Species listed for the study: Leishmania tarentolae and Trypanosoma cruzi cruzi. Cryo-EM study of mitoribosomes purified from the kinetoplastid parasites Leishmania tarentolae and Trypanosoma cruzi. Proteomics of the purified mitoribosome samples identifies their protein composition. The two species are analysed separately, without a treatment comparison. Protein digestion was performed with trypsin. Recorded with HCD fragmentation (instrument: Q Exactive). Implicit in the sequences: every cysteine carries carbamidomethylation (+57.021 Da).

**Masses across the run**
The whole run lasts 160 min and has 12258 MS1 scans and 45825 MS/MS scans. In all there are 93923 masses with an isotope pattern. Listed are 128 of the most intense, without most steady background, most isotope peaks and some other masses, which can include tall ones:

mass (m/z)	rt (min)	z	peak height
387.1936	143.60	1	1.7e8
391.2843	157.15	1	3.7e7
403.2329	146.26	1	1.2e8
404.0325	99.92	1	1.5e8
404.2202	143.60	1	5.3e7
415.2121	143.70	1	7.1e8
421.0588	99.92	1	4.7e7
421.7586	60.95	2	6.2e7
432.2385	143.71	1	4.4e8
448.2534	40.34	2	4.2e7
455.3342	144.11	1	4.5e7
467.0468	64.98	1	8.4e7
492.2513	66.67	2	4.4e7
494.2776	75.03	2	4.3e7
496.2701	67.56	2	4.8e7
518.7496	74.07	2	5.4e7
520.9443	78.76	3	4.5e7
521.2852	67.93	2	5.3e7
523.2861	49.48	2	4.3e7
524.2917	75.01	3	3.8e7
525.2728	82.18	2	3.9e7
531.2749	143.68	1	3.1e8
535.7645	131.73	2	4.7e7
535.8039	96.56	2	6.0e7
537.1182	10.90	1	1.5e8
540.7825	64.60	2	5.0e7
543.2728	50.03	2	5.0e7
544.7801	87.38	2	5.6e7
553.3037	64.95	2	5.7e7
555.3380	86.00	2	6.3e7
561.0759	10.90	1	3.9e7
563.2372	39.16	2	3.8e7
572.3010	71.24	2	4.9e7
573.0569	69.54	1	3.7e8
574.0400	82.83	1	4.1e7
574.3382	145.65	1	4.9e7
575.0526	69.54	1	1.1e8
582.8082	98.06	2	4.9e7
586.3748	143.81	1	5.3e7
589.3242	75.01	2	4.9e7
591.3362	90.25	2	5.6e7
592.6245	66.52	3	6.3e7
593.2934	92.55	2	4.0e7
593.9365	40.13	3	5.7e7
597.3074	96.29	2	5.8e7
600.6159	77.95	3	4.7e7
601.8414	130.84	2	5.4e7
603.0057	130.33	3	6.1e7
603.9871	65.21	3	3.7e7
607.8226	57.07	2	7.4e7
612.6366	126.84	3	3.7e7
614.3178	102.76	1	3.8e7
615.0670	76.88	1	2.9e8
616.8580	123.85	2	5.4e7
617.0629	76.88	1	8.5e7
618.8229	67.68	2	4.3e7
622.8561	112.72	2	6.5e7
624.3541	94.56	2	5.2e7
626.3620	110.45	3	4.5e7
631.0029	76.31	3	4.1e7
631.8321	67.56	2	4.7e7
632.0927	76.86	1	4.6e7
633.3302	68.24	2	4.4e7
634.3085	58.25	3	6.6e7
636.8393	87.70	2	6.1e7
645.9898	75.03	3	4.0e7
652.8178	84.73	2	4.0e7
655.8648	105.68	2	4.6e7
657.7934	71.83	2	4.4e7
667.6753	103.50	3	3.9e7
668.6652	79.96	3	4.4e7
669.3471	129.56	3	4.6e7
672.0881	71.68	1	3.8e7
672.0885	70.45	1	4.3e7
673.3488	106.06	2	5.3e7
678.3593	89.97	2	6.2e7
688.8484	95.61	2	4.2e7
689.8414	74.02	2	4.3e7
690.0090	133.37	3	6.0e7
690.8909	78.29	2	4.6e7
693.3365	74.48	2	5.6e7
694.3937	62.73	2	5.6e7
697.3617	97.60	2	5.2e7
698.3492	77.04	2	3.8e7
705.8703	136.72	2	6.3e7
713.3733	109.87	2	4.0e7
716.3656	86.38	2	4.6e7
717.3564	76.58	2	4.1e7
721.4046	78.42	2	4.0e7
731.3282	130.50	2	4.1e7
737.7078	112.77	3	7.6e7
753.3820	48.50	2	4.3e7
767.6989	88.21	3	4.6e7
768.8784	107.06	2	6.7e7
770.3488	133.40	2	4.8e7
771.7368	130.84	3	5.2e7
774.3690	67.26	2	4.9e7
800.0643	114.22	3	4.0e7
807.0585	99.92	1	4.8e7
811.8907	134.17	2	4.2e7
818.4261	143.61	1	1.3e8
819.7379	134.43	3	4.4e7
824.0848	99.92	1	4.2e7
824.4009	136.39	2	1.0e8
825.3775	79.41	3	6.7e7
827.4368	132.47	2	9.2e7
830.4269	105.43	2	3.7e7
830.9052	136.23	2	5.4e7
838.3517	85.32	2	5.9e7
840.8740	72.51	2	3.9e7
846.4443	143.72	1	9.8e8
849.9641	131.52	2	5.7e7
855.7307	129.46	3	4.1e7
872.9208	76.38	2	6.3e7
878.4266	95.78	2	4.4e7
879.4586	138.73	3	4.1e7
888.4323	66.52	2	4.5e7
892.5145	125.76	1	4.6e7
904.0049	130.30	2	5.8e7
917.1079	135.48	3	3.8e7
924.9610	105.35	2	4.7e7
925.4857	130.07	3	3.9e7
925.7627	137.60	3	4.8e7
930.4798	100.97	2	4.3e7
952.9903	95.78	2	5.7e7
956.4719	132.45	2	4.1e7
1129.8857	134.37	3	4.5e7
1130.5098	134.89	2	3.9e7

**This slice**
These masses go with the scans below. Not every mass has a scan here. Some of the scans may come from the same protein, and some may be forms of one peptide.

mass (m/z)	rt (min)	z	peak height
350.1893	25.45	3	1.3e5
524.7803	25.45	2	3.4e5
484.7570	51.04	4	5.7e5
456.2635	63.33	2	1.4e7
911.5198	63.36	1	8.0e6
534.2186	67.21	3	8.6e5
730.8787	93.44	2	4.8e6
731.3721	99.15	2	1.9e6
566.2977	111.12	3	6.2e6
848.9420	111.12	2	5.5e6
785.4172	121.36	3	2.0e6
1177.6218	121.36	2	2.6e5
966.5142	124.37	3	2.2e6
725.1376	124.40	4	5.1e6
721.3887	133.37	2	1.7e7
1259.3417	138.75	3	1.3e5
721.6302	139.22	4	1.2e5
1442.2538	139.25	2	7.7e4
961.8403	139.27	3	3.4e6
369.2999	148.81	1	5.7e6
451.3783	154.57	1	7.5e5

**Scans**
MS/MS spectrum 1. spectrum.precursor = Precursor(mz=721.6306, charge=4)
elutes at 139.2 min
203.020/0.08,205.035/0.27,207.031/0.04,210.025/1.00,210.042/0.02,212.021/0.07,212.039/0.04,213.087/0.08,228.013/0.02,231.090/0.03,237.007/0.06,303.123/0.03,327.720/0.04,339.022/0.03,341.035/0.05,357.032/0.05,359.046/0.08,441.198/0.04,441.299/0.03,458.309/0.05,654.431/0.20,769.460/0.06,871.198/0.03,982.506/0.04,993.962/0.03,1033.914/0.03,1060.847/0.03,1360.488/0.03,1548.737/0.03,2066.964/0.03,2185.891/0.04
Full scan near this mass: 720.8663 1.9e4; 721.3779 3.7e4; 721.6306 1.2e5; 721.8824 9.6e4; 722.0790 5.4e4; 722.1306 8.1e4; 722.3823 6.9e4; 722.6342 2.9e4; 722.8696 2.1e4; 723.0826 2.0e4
Ions assigned: 458.31 -> y4, 654.43 -> y6 +PV, 327.72 -> y6++, 769.46 -> y7 +D
Top hit: TGANTNGAAAVSWLKEAFPDIDPVAVLR - 60%
Protein: Uncharacterized protein (LtaPh_1507700, A0A640KDV4), if the peptide is right

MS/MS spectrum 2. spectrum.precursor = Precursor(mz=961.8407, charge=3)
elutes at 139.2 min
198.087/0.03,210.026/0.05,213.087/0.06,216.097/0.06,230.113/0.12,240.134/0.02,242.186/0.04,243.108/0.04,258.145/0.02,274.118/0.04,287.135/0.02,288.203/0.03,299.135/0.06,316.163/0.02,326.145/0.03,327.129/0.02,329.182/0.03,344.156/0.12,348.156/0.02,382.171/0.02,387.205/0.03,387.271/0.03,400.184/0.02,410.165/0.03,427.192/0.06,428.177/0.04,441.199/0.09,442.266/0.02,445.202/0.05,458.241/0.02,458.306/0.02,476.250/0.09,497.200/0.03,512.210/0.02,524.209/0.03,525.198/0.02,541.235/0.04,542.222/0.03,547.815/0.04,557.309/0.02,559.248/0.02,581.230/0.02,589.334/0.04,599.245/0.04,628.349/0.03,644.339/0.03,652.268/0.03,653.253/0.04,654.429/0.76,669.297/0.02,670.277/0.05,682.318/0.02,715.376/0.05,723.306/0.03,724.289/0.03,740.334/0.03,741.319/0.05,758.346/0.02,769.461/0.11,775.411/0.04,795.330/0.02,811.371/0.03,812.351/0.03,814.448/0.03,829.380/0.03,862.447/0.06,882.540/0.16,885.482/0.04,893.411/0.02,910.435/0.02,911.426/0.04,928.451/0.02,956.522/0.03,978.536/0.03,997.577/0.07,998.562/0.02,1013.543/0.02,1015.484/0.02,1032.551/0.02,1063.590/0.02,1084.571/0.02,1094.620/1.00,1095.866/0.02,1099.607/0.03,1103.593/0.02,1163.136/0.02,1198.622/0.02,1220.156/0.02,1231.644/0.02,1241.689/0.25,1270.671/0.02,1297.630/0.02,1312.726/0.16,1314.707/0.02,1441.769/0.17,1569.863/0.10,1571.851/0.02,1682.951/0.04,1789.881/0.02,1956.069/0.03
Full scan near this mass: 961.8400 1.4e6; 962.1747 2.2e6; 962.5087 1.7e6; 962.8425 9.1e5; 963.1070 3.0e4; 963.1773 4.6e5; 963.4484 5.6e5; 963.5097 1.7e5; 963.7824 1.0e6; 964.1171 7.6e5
Ions assigned: 288.20 -> y2 +LR, 387.27 -> y3 +V, 458.31 -> y4 +A, 654.43 -> y6 +PV, 769.46 -> y7 +D, 882.54 -> y8 +I, 997.58 -> y9 +D, 1094.62 -> y10 +P, 547.82 -> y10++, 1241.69 -> y11 +F, 1312.73 -> y12 +A, 1441.77 -> y13 +E, 1569.86 -> y14 +K, 1682.95 -> y15 +L, 1956.07 -> y17 +SW, 978.54 -> y17++, 1063.59 -> y19++ +AV, 1163.14 -> y22++ +GAA, 1220.16 -> y23++ +N, 1270.67 -> y24++ +T, 230.11 -> b3 +TGA, 344.16 -> b4 +N, 445.20 -> b5 +T, 559.25 -> b6 +N, 758.35 -> b9 +GAA, 829.38 -> b10 +A, 928.45 -> b11 +V, 1015.48 -> b12 +S, 1789.88 -> b18, 326.15 -> b4-H2O, 327.13 -> b4-NH3, 427.19 -> b5-H2O, 428.18 -> b5-NH3, 541.24 -> b6-H2O, 542.22 -> b6-NH3, 599.25 -> b7-NH3, 669.30 -> b8-H2O, 670.28 -> b8-NH3, 740.33 -> b9-H2O, 741.32 -> b9-NH3, 811.37 -> b10-H2O, 812.35 -> b10-NH3, 910.44 -> b11-H2O, 911.43 -> b11-NH3, 1297.63 -> b14-NH3, 316.16 -> a4, 198.09 -> internal NT-H2O, 213.09 -> internal PD, 216.10 -> internal NT, 240.13 -> internal KE-H2O, 242.19 -> internal LK, 243.11 -> internal GAN, 258.15 -> internal KE, 274.12 -> internal SW, 287.14 -> internal ANT, 329.18 -> internal KEA, 348.16 -> internal EAF, 387.21 -> internal SWL, 441.20 -> internal PDID, 442.27 -> internal LKEA, 476.25 -> internal KEAF, 557.31 -> internal WLKE
Top hit: TGANTNGAAAVSWLKEAFPDIDPVAVLR - 99%
Protein: Uncharacterized protein (LtaPh_1507700, A0A640KDV4)

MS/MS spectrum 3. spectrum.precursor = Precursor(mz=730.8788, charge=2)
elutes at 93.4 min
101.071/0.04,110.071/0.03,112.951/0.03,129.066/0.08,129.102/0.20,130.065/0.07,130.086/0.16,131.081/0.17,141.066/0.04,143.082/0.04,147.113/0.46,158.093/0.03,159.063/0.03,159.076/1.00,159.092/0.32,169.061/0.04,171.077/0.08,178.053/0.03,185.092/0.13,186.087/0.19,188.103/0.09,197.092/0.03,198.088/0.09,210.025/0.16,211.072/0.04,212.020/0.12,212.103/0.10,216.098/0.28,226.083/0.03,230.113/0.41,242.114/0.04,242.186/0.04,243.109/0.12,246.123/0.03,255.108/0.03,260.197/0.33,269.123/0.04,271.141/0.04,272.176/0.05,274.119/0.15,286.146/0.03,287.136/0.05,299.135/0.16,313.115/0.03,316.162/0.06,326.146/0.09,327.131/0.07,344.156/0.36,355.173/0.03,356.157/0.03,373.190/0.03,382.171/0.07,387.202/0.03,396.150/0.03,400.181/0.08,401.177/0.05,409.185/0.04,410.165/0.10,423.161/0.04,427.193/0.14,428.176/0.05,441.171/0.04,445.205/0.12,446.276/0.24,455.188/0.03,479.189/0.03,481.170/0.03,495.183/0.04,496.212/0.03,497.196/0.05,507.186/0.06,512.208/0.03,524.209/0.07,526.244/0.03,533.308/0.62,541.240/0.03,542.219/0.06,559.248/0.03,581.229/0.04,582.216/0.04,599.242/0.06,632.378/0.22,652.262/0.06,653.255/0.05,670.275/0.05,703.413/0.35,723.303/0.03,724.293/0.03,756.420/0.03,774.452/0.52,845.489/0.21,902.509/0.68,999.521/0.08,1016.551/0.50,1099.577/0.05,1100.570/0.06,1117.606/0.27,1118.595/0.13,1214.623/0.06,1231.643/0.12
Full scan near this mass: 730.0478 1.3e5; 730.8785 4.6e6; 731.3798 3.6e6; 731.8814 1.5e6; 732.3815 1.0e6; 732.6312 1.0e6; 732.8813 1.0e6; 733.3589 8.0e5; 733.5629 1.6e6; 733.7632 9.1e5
Against scan 2, this peptide measures about 1422.76 Da lighter. The peaks in common include scan 2's b3, b4, b5 and b6. Moved by the same mass: that scan's y15 to 260.20 (y2 here), y17 to 533.31 (y4 here).
Ions assigned: 147.11 -> y1 +K, 260.20 -> y2 +L, 446.28 -> y3 +W, 533.31 -> y4 +S, 632.38 -> y5 +V, 703.41 -> y6 +A, 774.45 -> y7 +A, 845.49 -> y8 +A, 902.51 -> y9 +G, 1016.55 -> y10 +N, 1117.61 -> y11 +T, 1231.64 -> y12 +N, 159.08 -> b2 +TG, 230.11 -> b3 +A, 344.16 -> b4 +N, 445.21 -> b5 +T, 559.25 -> b6 +N, 129.10 -> y1-H2O, 130.09 -> y1-NH3, 242.19 -> y2-H2O, 999.52 -> y10-NH3, 1100.57 -> y11-NH3, 1214.62 -> y12-NH3, 141.07 -> b2-H2O, 212.10 -> b3-H2O, 326.15 -> b4-H2O, 327.13 -> b4-NH3, 427.19 -> b5-H2O, 428.18 -> b5-NH3, 541.24 -> b6-H2O, 542.22 -> b6-NH3, 599.24 -> b7-NH3, 670.28 -> b8-NH3, 131.08 -> a2, 316.16 -> a4, 101.07 -> internal GA-CO, 129.07 -> internal GA, 143.08 -> internal AA, 158.09 -> internal AN-CO, 186.09 -> internal AN, 188.10 -> internal NT-CO, 198.09 -> internal NT-H2O, 216.10 -> internal NT, 243.11 -> internal GAN, 246.12 -> internal SW-CO, 269.12 -> internal ANT-H2O, 271.14 -> internal GAAA, 274.12 -> internal SW, 287.14 -> internal ANT, 355.17 -> internal VSW-H2O, 373.19 -> internal VSW, 387.20 -> internal SWL, 401.18 -> internal ANTN, 159.09 -> imm(W)
Top hit: TGANTNGAAAVSWLK - 99%
Protein: Uncharacterized protein (LtaPh_1507700, A0A640KDV4)

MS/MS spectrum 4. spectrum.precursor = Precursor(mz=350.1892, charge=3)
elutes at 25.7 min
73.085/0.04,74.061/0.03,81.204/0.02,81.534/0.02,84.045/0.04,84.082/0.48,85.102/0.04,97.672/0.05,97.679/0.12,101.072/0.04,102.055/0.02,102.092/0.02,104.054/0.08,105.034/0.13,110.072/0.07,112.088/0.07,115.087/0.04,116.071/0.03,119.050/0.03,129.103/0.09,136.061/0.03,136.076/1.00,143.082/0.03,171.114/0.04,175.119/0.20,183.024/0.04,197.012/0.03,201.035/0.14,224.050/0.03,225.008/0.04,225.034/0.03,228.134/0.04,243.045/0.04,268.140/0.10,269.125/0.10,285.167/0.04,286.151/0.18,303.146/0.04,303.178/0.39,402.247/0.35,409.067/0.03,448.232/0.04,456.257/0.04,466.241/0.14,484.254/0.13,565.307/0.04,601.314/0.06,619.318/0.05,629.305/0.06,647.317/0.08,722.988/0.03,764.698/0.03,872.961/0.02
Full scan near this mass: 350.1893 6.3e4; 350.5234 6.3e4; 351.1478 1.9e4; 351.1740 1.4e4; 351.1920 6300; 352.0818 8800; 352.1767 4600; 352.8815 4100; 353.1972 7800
Ions assigned: 175.12 -> y1 +R, 303.18 -> y2 +Q, 402.25 -> y3 +V, 565.31 -> y4 +Y, 286.15 -> b2 +ER, 484.25 -> b4 +PT, 647.32 -> b5 +Y, 285.17 -> y2-H2O, 268.14 -> b2-H2O, 269.13 -> b2-NH3, 466.24 -> b4-H2O, 629.31 -> b5-H2O, 102.06 -> a1, 456.26 -> a4, 619.32 -> a5, 228.13 -> internal VQ, 74.06 -> imm(T), 84.05 -> imm(E-H2O), 101.07 -> imm(Q), 112.09 -> imm(R-NH3), 136.08 -> imm(Y)
Top hit: ERPTYVQR - 99%
Protein: Uncharacterized protein (LtaPh_1507700, A0A640KDV4)

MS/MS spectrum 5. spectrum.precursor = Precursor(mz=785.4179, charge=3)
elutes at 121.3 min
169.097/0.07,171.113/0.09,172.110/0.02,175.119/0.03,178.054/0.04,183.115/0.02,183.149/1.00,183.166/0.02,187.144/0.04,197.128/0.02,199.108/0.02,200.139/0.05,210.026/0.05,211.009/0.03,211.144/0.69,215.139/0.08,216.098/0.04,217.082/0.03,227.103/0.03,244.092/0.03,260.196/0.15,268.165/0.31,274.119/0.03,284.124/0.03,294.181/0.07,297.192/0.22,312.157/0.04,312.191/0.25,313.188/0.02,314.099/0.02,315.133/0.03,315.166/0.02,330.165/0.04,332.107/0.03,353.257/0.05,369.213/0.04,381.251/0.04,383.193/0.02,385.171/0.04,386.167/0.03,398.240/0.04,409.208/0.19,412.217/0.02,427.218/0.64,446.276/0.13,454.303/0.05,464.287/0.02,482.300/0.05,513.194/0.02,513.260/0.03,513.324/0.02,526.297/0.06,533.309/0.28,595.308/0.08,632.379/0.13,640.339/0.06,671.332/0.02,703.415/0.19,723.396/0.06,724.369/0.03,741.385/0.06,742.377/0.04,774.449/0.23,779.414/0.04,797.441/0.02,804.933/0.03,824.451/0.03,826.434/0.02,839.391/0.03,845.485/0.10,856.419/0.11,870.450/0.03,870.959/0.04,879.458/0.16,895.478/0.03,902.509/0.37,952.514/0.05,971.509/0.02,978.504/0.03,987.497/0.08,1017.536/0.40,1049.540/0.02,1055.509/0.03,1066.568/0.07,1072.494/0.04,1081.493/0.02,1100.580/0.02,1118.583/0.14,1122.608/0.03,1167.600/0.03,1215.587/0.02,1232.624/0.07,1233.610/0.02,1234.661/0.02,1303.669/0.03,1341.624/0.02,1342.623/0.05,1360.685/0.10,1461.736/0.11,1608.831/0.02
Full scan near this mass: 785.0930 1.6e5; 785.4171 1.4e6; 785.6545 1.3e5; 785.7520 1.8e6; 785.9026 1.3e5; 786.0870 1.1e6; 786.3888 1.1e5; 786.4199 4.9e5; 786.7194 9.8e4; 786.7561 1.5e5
Against scan 3, the neutral mass is about 893.49 Da heavier. Recurring here: scan 3's y2, y3, y4, y5, y6, y7, y8 and y9.
Ions assigned: 260.20 -> y2 +LK, 446.28 -> y3 +W, 533.31 -> y4 +S, 632.38 -> y5 +V, 703.42 -> y6 +A, 774.45 -> y7 +A, 845.49 -> y8 +A, 902.51 -> y9 +G, 1017.54 -> y10 +N(deam), 1118.58 -> y11 +T, 1232.62 -> y12 +N, 1303.67 -> y13 +A, 1360.69 -> y14 +G, 1461.74 -> y15 +T, 879.46 -> y18++ +PAK, 987.50 -> y20++ +TD, 171.11 -> b2 +GL, 268.17 -> b3 +P, 381.25 -> b4 +L, 482.30 -> b5 +T, 526.30 -> b11++, 1122.61 -> b12 +A, 1100.58 -> y11-H2O, 1215.59 -> y12-NH3, 870.45 -> y18-H2O++, 870.96 -> y18-NH3++, 978.50 -> y20-H2O++, 464.29 -> b5-H2O, 353.26 -> a4, 454.30 -> a5, 779.41 -> prec-H2O+++, 244.09 -> internal N(deam)GA, 284.12 -> internal DPA, 294.18 -> internal PLT-H2O, 297.19 -> internal PAK, 312.16 -> internal LTD-H2O, 312.19 -> internal PLT, 313.19 -> internal AAAV, 315.13 -> internal N(deam)GAA, 330.17 -> internal LTD, 385.17 -> internal TDPA, 398.24 -> internal PAKT, 412.22 -> internal DPAK, 427.22 -> internal PLTD, 595.31 -> internal PLTDPA
Top hit: GLPLTDPAKTGANTN(deam)GAAAVSWLK - 99%
Protein: Uncharacterized protein (LtaPh_1507700, A0A640KDV4)

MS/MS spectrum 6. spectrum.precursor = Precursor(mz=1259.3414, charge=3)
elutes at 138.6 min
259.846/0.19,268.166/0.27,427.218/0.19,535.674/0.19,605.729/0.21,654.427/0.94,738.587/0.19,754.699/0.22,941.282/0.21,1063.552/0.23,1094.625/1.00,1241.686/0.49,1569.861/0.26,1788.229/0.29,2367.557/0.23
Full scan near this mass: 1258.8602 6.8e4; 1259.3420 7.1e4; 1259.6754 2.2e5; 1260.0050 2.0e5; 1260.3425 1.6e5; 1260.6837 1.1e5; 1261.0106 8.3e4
Against scan 2, this peptide measures about 892.50 Da heavier. Shared peaks include scan 2's y6, y10, y11 and y14.
Ions assigned: 654.43 -> y6, 1094.63 -> y10, 1241.69 -> y11 +F, 1569.86 -> y14 +KEA, 268.17 -> b3 +GLP, 427.22 -> internal PLTD
Top hit: GLPLTDPAKTGANTNGAAAVSWLKEAFPDIDPVAVLR - 60%
Protein: Uncharacterized protein (LtaPh_1507700, A0A640KDV4), if the peptide is right

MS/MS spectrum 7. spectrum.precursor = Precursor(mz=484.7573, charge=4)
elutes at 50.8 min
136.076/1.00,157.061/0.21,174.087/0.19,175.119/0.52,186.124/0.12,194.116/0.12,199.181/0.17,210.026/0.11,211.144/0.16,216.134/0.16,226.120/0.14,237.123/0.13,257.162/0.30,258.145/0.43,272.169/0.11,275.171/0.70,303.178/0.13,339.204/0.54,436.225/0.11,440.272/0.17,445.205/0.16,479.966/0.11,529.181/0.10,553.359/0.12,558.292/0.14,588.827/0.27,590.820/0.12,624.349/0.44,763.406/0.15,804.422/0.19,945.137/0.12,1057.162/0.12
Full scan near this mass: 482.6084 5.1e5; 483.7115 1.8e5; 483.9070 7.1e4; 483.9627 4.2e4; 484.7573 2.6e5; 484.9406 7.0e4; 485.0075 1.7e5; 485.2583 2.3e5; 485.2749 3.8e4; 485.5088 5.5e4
Ions assigned: 175.12 -> y1 +R, 303.18 -> y2 +Q, 763.41 -> y6, 588.83 -> y9++ +KER, 624.35 -> y10++ +A, 445.21 -> b4, 558.29 -> b5 +L, 436.23 -> b8-NH3++, 174.09 -> a2, 216.13 -> internal SK, 258.15 -> internal KE, 136.08 -> imm(Y)
Top hit: NSKDLMAKERPTYVQR - 90%
Protein: Uncharacterized protein (LtaPh_1507700, A0A640KDV4)

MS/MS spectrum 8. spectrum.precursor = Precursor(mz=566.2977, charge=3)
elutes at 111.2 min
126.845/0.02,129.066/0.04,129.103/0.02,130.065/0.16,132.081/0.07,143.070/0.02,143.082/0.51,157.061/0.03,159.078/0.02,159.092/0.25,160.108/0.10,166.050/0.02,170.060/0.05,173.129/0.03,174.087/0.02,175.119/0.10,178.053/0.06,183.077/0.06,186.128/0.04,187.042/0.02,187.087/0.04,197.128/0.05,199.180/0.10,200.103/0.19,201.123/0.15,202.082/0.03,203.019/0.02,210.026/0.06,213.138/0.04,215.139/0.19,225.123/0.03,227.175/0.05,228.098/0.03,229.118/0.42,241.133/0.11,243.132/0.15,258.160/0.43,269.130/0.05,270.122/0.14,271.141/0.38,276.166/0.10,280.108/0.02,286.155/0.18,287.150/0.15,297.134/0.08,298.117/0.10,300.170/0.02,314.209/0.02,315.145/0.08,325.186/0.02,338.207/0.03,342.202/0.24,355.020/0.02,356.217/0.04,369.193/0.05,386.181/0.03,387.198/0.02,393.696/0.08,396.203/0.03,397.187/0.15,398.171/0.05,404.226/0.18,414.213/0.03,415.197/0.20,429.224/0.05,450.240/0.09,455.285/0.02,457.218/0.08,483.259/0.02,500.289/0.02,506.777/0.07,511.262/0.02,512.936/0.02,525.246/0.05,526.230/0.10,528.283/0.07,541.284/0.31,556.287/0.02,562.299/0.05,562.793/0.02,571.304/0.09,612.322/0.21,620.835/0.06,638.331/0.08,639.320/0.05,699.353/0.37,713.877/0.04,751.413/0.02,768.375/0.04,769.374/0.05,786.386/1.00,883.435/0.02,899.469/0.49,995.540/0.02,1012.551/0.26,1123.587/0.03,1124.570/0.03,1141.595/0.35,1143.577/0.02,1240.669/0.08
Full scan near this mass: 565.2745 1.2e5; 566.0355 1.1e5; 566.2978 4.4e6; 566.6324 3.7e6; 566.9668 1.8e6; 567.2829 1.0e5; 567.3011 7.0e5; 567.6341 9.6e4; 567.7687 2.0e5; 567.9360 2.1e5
Ions assigned: 175.12 -> y1 +R, 276.17 -> y2 +T, 404.23 -> y3 +Q, 541.28 -> y4 +H, 612.32 -> y5 +A, 699.35 -> y6 +S, 786.39 -> y7 +S, 393.70 -> y7++, 899.47 -> y8 +L, 450.24 -> y8++, 1012.55 -> y9 +L, 506.78 -> y9++, 1141.60 -> y10 +E, 571.30 -> y10++, 1240.67 -> y11 +V, 620.84 -> y11++, 713.88 -> y12++ +W, 143.08 -> b2 +AA, 271.14 -> b3 +Q, 457.22 -> b4 +W, 556.29 -> b5 +V, 258.16 -> y2-H2O, 387.20 -> y3-NH3, 768.38 -> y7-H2O, 1123.59 -> y10-H2O, 1124.57 -> y10-NH3, 562.30 -> y10-H2O++, 562.79 -> y10-NH3++, 638.33 -> b12-H2O++, 429.22 -> a4, 159.08 -> internal SA, 173.13 -> internal LS-CO, 199.18 -> internal LL-CO, 200.10 -> internal AQ, 201.12 -> internal LS, 215.14 -> internal EL-CO, 225.12 -> internal EL-H2O, 227.18 -> internal LL, 229.12 -> internal VE, 243.13 -> internal EL, 286.16 -> internal WV, 287.15 -> internal QW-CO, 314.21 -> internal LLS, 315.15 -> internal QW, 338.21 -> internal ELL-H2O, 342.20 -> internal VEL, 356.22 -> internal ELL, 386.18 -> internal AQW, 397.19 -> internal WVE-H2O, 414.21 -> internal QWV, 415.20 -> internal WVE, 455.29 -> internal VELL, 528.28 -> internal WVEL, 159.09 -> imm(W)
Top hit: AAQWVELLSSAHQTR - 99%
Protein: Uncharacterized protein (LtaPh_1507700, A0A640KDV4)

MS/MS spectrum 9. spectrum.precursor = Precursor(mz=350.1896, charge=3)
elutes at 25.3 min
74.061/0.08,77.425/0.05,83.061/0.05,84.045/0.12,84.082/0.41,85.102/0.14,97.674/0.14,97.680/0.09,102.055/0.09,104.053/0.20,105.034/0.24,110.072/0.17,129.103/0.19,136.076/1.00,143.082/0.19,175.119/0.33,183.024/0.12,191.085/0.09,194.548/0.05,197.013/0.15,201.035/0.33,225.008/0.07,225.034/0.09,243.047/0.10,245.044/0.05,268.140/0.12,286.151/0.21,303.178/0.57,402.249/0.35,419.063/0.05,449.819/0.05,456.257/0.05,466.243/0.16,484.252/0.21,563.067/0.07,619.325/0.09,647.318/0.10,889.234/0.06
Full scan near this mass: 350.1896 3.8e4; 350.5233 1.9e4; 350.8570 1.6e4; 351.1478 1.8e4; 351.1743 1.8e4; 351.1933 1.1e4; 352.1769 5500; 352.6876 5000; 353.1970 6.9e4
Same precursor as scan 4 and at about the same time. Recurring here: that scan's b2, b4, b5, y1, y2 and y3.
Ions assigned: 175.12 -> y1 +R, 303.18 -> y2 +Q, 402.25 -> y3 +V, 286.15 -> b2 +ER, 484.25 -> b4 +PT, 647.32 -> b5 +Y, 268.14 -> b2-H2O, 466.24 -> b4-H2O, 102.06 -> a1, 456.26 -> a4, 619.33 -> a5, 74.06 -> imm(T), 84.05 -> imm(E-H2O), 136.08 -> imm(Y)
Top hit: ERPTYVQR - 99%
Protein: Uncharacterized protein (LtaPh_1507700, A0A640KDV4)

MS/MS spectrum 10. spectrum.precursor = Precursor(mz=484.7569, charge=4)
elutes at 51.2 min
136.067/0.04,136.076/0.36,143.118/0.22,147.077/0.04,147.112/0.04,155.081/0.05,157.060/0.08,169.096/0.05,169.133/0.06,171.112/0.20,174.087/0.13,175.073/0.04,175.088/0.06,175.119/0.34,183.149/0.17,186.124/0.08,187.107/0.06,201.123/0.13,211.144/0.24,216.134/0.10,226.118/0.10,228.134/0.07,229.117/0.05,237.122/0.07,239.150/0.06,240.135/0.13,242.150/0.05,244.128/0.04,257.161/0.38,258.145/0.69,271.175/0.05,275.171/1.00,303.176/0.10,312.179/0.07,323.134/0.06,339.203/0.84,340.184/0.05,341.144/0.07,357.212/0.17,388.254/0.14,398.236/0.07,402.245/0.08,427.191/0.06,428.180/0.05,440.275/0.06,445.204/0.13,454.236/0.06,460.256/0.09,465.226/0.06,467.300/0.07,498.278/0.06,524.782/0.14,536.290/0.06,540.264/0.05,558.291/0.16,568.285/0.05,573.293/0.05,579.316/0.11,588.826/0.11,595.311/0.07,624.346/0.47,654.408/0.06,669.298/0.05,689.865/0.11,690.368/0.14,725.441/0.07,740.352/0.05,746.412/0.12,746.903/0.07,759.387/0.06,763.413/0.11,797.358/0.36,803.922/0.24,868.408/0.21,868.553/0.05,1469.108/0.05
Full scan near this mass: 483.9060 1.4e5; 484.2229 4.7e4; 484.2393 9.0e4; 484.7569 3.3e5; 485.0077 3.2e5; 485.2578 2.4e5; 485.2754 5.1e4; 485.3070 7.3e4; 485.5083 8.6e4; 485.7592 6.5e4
Same precursor as scan 7 and at about the same time. The peaks in common include that scan's b4, b5, y1, y2, y6, y9++ and y10++.
Ions assigned: 175.12 -> y1 +R, 303.18 -> y2 +Q, 402.25 -> y3 +V, 763.41 -> y6 +PTY, 460.26 -> y7++ +R, 524.78 -> y8++ +E, 588.83 -> y9++ +K, 624.35 -> y10++ +A, 689.87 -> y11++ +M, 746.41 -> y12++ +L, 803.92 -> y13++ +D, 536.29 -> y13+++, 445.20 -> b4, 558.29 -> b5 +L, 427.19 -> b4-H2O, 428.18 -> b4-NH3, 759.39 -> b13-NH3++, 174.09 -> a2, 357.21 -> internal KDL, 136.08 -> imm(Y), 690.37 -> y11++ isotope
Top hit: NSKDLMAKERPTYVQR - 99%
Protein: Uncharacterized protein (LtaPh_1507700, A0A640KDV4)

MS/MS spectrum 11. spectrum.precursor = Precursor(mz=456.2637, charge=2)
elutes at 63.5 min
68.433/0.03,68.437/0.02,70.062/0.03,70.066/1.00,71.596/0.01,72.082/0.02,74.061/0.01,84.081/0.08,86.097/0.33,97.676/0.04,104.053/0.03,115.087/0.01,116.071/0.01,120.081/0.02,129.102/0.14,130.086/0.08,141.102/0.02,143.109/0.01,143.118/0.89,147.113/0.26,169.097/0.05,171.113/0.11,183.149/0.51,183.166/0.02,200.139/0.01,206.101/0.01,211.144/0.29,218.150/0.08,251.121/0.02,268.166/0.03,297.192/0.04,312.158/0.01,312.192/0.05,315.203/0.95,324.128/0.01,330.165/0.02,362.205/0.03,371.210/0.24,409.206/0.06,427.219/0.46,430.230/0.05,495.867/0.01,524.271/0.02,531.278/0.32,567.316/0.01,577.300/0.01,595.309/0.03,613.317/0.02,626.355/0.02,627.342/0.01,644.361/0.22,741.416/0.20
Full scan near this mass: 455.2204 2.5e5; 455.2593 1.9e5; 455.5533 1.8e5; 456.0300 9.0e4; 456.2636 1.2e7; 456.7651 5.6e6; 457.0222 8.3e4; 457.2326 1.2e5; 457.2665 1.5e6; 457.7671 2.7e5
Ions assigned: 147.11 -> y1 +K, 218.15 -> y2 +A, 315.20 -> y3 +P, 430.23 -> y4 +D, 531.28 -> y5 +T, 644.36 -> y6 +L, 741.42 -> y7 +P, 371.21 -> y7++, 171.11 -> b2 +GL, 268.17 -> b3 +P, 129.10 -> y1-H2O, 130.09 -> y1-NH3, 200.14 -> y2-H2O, 297.19 -> y3-H2O, 626.36 -> y6-H2O, 362.21 -> y7-H2O++, 143.12 -> a2, 141.10 -> internal PA-CO, 169.10 -> internal PA, 183.15 -> internal LP-CO, 211.14 -> internal LP, 312.16 -> internal LTD-H2O, 312.19 -> internal PLT, 330.17 -> internal LTD, 427.22 -> internal PLTD, 524.27 -> internal PLTDP, 595.31 -> internal PLTDPA, 70.07 -> imm(P), 74.06 -> imm(T), 84.08 -> imm(K-NH3), 86.10 -> imm(L/I)
Top hit: GLPLTDPAK - 99%
Protein: Uncharacterized protein (LtaPh_1507700, A0A640KDV4)

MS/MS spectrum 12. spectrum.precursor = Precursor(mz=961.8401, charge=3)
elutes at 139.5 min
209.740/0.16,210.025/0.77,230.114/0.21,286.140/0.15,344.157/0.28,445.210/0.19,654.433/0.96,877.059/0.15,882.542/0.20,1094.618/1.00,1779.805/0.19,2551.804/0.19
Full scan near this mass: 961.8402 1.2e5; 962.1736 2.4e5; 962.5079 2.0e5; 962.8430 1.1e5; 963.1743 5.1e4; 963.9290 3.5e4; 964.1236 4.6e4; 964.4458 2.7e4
The same precursor as scan 2 and at about the same time. Recurring here: that scan's b3, b4, b5, y6, y8 and y10.
Ions assigned: 654.43 -> y6, 882.54 -> y8 +ID, 1094.62 -> y10 +PD, 230.11 -> b3 +TGA, 344.16 -> b4 +N, 445.21 -> b5 +T
Top hit: TGANTNGAAAVSWLKEAFPDIDPVAVLR - 60%
Protein: Uncharacterized protein (LtaPh_1507700, A0A640KDV4), if the peptide is right

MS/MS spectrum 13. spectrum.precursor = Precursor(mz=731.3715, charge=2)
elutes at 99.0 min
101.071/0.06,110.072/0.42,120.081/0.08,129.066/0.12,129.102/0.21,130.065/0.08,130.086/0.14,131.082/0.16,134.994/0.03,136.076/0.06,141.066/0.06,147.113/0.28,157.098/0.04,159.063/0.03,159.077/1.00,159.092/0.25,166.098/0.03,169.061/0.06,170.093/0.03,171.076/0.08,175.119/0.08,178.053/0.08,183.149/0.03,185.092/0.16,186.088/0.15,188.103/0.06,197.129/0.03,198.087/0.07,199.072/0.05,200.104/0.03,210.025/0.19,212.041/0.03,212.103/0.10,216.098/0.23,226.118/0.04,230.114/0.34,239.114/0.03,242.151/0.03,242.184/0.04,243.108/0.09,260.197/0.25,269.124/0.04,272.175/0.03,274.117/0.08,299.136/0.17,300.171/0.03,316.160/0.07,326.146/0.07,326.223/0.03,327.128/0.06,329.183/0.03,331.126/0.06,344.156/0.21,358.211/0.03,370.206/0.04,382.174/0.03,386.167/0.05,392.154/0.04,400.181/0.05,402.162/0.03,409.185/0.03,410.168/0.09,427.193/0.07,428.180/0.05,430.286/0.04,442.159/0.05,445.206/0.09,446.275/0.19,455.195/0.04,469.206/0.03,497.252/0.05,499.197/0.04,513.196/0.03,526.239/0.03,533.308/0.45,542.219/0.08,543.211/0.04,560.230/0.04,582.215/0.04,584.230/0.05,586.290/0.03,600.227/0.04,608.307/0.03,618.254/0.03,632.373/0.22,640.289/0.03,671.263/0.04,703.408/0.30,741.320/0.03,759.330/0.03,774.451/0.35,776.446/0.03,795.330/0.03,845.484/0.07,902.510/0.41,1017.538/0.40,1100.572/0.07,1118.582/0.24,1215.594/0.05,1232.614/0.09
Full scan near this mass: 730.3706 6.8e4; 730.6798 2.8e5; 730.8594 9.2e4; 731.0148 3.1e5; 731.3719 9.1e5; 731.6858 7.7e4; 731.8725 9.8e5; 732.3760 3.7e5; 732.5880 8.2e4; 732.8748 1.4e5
Relative to scan 3, this peptide measures about 0.99 Da heavier. Recurring here: scan 3's y2, y3, y4, y5, y6, y7, y8 and y9. Moved by the same mass: scan 3's b6 to 560.23, y10 to 1017.54, y11 to 1118.58, y12 to 1232.61.
Ions assigned: 147.11 -> y1 +K, 260.20 -> y2 +L, 446.28 -> y3 +W, 533.31 -> y4 +S, 632.37 -> y5 +V, 703.41 -> y6 +A, 774.45 -> y7 +A, 845.48 -> y8 +A, 902.51 -> y9 +G, 1017.54 -> y10 +N(deam), 1118.58 -> y11 +T, 1232.61 -> y12 +N, 159.08 -> b2 +TG, 230.11 -> b3 +A, 344.16 -> b4 +N, 445.21 -> b5 +T, 560.23 -> b6 +N(deam), 759.33 -> b9 +GAA, 129.10 -> y1-H2O, 130.09 -> y1-NH3, 242.18 -> y2-H2O, 1100.57 -> y11-H2O, 1215.59 -> y12-NH3, 608.31 -> y12-NH3++, 141.07 -> b2-H2O, 212.10 -> b3-H2O, 326.15 -> b4-H2O, 327.13 -> b4-NH3, 427.19 -> b5-H2O, 428.18 -> b5-NH3, 542.22 -> b6-H2O, 600.23 -> b7-NH3, 671.26 -> b8-NH3, 741.32 -> b9-H2O, 131.08 -> a2, 316.16 -> a4, 101.07 -> internal GA-CO, 129.07 -> internal GA, 186.09 -> internal AN, 188.10 -> internal NT-CO, 198.09 -> internal NT-H2O, 200.10 -> internal GAA, 216.10 -> internal NT, 242.15 -> internal AAV, 243.11 -> internal GAN, 272.18 -> internal WL-CO, 274.12 -> internal SW, 300.17 -> internal WL, 329.18 -> internal AAVS, 331.13 -> internal NTN(deam), 402.16 -> internal ANTN(deam), 159.09 -> imm(W)
Top hit: TGANTN(deam)GAAAVSWLK - 99%
Protein: Uncharacterized protein (LtaPh_1507700, A0A640KDV4)

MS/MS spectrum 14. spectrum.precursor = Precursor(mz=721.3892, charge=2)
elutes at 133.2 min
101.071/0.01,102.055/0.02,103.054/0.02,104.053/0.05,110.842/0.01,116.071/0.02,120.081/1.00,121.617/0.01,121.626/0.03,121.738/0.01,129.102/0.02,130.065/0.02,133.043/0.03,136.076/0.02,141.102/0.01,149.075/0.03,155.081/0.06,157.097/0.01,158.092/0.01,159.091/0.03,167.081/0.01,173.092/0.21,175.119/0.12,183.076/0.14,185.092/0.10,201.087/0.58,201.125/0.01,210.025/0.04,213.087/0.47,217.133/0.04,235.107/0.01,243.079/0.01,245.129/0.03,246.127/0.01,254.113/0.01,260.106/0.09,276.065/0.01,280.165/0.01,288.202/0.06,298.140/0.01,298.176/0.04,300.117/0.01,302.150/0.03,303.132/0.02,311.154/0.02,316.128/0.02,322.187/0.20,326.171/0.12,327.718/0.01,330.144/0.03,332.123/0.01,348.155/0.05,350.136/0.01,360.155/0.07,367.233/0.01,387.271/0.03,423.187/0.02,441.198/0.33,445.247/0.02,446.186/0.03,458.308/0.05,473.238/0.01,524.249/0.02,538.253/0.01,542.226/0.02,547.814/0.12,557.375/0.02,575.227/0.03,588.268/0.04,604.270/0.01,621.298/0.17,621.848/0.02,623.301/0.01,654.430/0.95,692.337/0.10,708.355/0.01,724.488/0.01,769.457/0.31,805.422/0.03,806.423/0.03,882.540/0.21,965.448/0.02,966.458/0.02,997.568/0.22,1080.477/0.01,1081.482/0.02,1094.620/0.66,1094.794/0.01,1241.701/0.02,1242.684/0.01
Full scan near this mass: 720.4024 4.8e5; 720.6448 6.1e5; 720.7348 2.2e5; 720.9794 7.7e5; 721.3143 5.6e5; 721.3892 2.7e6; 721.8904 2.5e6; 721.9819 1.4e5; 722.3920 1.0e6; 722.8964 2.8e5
Against scan 2, this peptide measures about 1441.74 Da lighter. The peaks in common include that scan's y3, y4, y6, y7, y8, y9, y10 and y10++.
Ions assigned: 175.12 -> y1 +R, 288.20 -> y2 +L, 387.27 -> y3 +V, 458.31 -> y4 +A, 557.38 -> y5 +V, 654.43 -> y6 +P, 327.72 -> y6++, 769.46 -> y7 +D, 882.54 -> y8 +I, 997.57 -> y9 +D, 1094.62 -> y10 +P, 547.81 -> y10++, 201.09 -> b2 +EA, 348.16 -> b3 +F, 158.09 -> y1-NH3, 183.08 -> b2-H2O, 330.14 -> b3-H2O, 542.23 -> b5-H2O, 966.46 -> b9-H2O, 102.06 -> a1, 173.09 -> a2, 185.09 -> internal PD-CO, 213.09 -> internal PD, 217.13 -> internal FP-CO, 245.13 -> internal FP, 326.17 -> internal PDI, 360.16 -> internal FPD, 367.23 -> internal PVAV, 441.20 -> internal PDID, 473.24 -> internal FPDI, 538.25 -> internal PDIDP, 120.08 -> imm(F)
Top hit: EAFPDIDPVAVLR - 99%
Protein: Uncharacterized protein (LtaPh_1507700, A0A640KDV4)

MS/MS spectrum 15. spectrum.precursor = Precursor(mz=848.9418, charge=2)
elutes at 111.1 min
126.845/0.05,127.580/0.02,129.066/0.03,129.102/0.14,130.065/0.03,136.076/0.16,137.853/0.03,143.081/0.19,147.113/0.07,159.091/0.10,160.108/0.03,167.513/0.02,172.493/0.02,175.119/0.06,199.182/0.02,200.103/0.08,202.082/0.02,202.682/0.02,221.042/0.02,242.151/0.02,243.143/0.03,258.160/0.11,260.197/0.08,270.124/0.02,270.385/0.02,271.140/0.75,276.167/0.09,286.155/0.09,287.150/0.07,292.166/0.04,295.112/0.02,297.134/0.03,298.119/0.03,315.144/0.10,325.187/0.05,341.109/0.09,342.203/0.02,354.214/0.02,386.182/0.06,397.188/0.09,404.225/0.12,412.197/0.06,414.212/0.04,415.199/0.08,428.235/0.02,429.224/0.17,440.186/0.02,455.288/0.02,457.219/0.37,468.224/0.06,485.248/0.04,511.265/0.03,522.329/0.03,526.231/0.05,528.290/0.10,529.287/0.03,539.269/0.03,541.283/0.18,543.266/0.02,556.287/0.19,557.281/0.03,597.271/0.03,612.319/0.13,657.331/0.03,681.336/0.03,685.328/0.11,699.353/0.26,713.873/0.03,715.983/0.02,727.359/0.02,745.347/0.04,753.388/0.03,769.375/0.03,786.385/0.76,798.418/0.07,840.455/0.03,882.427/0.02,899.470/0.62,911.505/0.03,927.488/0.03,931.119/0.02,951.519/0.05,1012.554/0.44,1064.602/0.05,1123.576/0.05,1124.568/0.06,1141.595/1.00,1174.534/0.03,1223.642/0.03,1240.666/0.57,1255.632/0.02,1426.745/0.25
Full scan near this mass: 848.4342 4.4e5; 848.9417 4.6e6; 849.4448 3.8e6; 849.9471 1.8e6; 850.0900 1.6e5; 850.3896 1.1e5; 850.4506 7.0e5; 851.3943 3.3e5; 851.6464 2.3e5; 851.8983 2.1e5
Same neutral mass as scan 8, in a different charge state and at about the same time. Recurring here: that scan's y5, y6, y7, y8, y9, y10, y11 and y12++.
Ions assigned: 175.12 -> y1 +R, 276.17 -> y2 +T, 404.23 -> y3 +Q, 541.28 -> y4 +H, 612.32 -> y5 +A, 699.35 -> y6 +S, 786.39 -> y7 +S, 899.47 -> y8 +L, 1012.55 -> y9 +L, 1141.60 -> y10 +E, 1240.67 -> y11 +V, 1426.75 -> y12 +W, 713.87 -> y12++, 143.08 -> b2 +AA, 271.14 -> b3 +Q, 457.22 -> b4 +W, 556.29 -> b5 +V, 685.33 -> b6 +E, 798.42 -> b7 +L, 911.51 -> b8 +L, 681.34 -> y6-H2O, 1123.58 -> y10-H2O, 1124.57 -> y10-NH3, 1223.64 -> y11-NH3, 243.14 -> a3, 429.22 -> a4, 528.29 -> a5, 657.33 -> a6, 200.10 -> internal AQ, 258.16 -> internal WV-CO, 286.16 -> internal WV, 287.15 -> internal QW-CO, 315.14 -> internal QW, 342.20 -> internal VEL, 386.18 -> internal AQW, 397.19 -> internal WVE-H2O, 414.21 -> internal QWV, 415.20 -> internal WVE, 455.29 -> internal VELL, 485.25 -> internal AQWV, 159.09 -> imm(W)
Top hit: AAQWVELLSSAHQTR - 99%
Protein: Uncharacterized protein (LtaPh_1507700, A0A640KDV4)

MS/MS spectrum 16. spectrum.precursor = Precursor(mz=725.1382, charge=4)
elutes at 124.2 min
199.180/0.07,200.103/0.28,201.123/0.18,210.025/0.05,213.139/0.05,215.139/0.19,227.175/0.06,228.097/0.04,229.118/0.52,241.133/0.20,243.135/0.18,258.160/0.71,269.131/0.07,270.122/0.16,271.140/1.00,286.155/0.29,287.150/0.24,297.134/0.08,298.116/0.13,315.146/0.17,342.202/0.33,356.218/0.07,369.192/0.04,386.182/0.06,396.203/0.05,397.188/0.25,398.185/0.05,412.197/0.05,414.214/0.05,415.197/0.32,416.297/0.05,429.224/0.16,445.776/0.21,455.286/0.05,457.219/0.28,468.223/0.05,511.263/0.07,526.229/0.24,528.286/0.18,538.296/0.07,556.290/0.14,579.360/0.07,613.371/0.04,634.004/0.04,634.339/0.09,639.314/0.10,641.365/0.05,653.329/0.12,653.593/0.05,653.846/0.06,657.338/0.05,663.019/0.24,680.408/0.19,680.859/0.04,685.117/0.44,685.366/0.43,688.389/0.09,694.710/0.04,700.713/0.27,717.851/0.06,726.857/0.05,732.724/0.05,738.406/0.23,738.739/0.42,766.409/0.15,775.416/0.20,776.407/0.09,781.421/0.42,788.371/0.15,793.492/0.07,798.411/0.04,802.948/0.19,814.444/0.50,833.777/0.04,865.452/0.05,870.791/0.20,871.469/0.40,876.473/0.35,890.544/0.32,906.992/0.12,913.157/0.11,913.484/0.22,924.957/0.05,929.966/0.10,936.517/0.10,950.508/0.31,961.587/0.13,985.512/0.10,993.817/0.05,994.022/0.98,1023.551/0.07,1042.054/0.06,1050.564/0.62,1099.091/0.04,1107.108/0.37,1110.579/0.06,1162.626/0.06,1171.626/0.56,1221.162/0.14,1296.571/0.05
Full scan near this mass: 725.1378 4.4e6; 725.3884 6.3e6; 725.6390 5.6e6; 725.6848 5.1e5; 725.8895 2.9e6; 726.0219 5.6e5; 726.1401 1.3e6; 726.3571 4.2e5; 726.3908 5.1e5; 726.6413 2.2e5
Compared with scan 8, this peptide measures about 1200.65 Da heavier. Shared peaks include scan 8's b3, b4 and b5. Moved by the same mass, divided by the ion's charge: that scan's y7++ to 994.02 (y17++ here), y8++ to 1050.56 (y18++ here), y9++ to 1107.11 (y19++ here), y10++ to 1171.63 (y20++ here), y11++ to 1221.16 (y21++ here).
Ions assigned: 416.30 -> y3 +LRK, 579.36 -> y4 +Y, 680.41 -> y5 +T, 793.49 -> y6 +L, 890.54 -> y7 +P, 445.78 -> y7++, 961.59 -> y8 +A, 688.39 -> y11++ +REE, 802.95 -> y13++ +QT, 871.47 -> y14++ +H, 906.99 -> y15++ +A, 950.51 -> y16++ +S, 634.00 -> y16+++, 994.02 -> y17++ +S, 663.02 -> y17+++, 1050.56 -> y18++ +L, 700.71 -> y18+++, 1107.11 -> y19++ +L, 738.41 -> y19+++, 1171.63 -> y20++ +E, 781.42 -> y20+++, 1221.16 -> y21++ +V, 814.44 -> y21+++, 876.47 -> y22+++ +W, 271.14 -> b3 +AAQ, 457.22 -> b4 +W, 556.29 -> b5 +V, 798.41 -> b7 +EL, 985.51 -> y17-NH3++, 1042.05 -> y18-NH3++, 1162.63 -> y20-H2O++, 429.22 -> a4, 199.18 -> internal LL-CO, 200.10 -> internal AQ, 201.12 -> internal LS, 215.14 -> internal LT, 227.18 -> internal LL, 229.12 -> internal VE, 243.14 -> internal EL, 258.16 -> internal WV-CO, 286.16 -> internal WV, 287.15 -> internal QW-CO, 315.15 -> internal QW, 342.20 -> internal VEL, 356.22 -> internal ELL, 386.18 -> internal AQW, 397.19 -> internal WVE-H2O, 414.21 -> internal QWV, 415.20 -> internal WVE, 455.29 -> internal VELL, 634.34 -> y16+++ isotope, 738.74 -> y19+++ isotope
Top hit: AAQWVELLSSAHQTREEAPLTYLRK - 99%
Protein: Uncharacterized protein (LtaPh_1507700, A0A640KDV4)

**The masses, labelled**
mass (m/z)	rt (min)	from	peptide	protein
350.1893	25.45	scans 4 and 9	ERPTYVQR	Uncharacterized protein (A0A640KDV4)
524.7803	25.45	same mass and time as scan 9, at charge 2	ERPTYVQR	Uncharacterized protein (A0A640KDV4)
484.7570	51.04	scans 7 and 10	NSKDLMAKERPTYVQR	Uncharacterized protein (A0A640KDV4)
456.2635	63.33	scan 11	GLPLTDPAK	Uncharacterized protein (A0A640KDV4)
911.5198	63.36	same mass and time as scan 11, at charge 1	GLPLTDPAK	Uncharacterized protein (A0A640KDV4)
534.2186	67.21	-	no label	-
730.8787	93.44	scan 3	TGANTNGAAAVSWLK	Uncharacterized protein (A0A640KDV4)
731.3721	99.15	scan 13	TGANTN(deam)GAAAVSWLK	Uncharacterized protein (A0A640KDV4)
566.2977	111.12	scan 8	AAQWVELLSSAHQTR	Uncharacterized protein (A0A640KDV4)
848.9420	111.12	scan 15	AAQWVELLSSAHQTR	Uncharacterized protein (A0A640KDV4)
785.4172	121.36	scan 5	GLPLTDPAKTGANTN(deam)GAAAVSWLK	Uncharacterized protein (A0A640KDV4)
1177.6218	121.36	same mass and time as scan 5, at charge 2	GLPLTDPAKTGANTN(deam)GAAAVSWLK	Uncharacterized protein (A0A640KDV4)
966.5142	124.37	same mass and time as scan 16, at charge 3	AAQWVELLSSAHQTREEAPLTYLRK	Uncharacterized protein (A0A640KDV4)
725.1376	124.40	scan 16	AAQWVELLSSAHQTREEAPLTYLRK	Uncharacterized protein (A0A640KDV4)
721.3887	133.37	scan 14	EAFPDIDPVAVLR	Uncharacterized protein (A0A640KDV4)
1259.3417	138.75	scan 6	GLPLTDPAKTGANTNGAAAVSWLKEAFPDIDPVAVLR (uncertain)	Uncharacterized protein (A0A640KDV4), if the peptide is right
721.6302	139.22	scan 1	TGANTNGAAAVSWLKEAFPDIDPVAVLR (uncertain)	Uncharacterized protein (A0A640KDV4), if the peptide is right
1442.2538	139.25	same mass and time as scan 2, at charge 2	TGANTNGAAAVSWLKEAFPDIDPVAVLR	Uncharacterized protein (A0A640KDV4)
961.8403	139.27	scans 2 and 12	TGANTNGAAAVSWLKEAFPDIDPVAVLR	Uncharacterized protein (A0A640KDV4)
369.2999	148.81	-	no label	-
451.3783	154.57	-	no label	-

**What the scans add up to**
- Scans 2, 3, 4, 5, 7, 8, 9, 10, 11, 13, 14, 15 and 16: 9 peptides of Uncharacterized protein (LtaPh_1507700, A0A640KDV4). These scans cover residues 413-449 and 456-496 of its 655 residues. Scans 1, 6 and 12 may belong here too.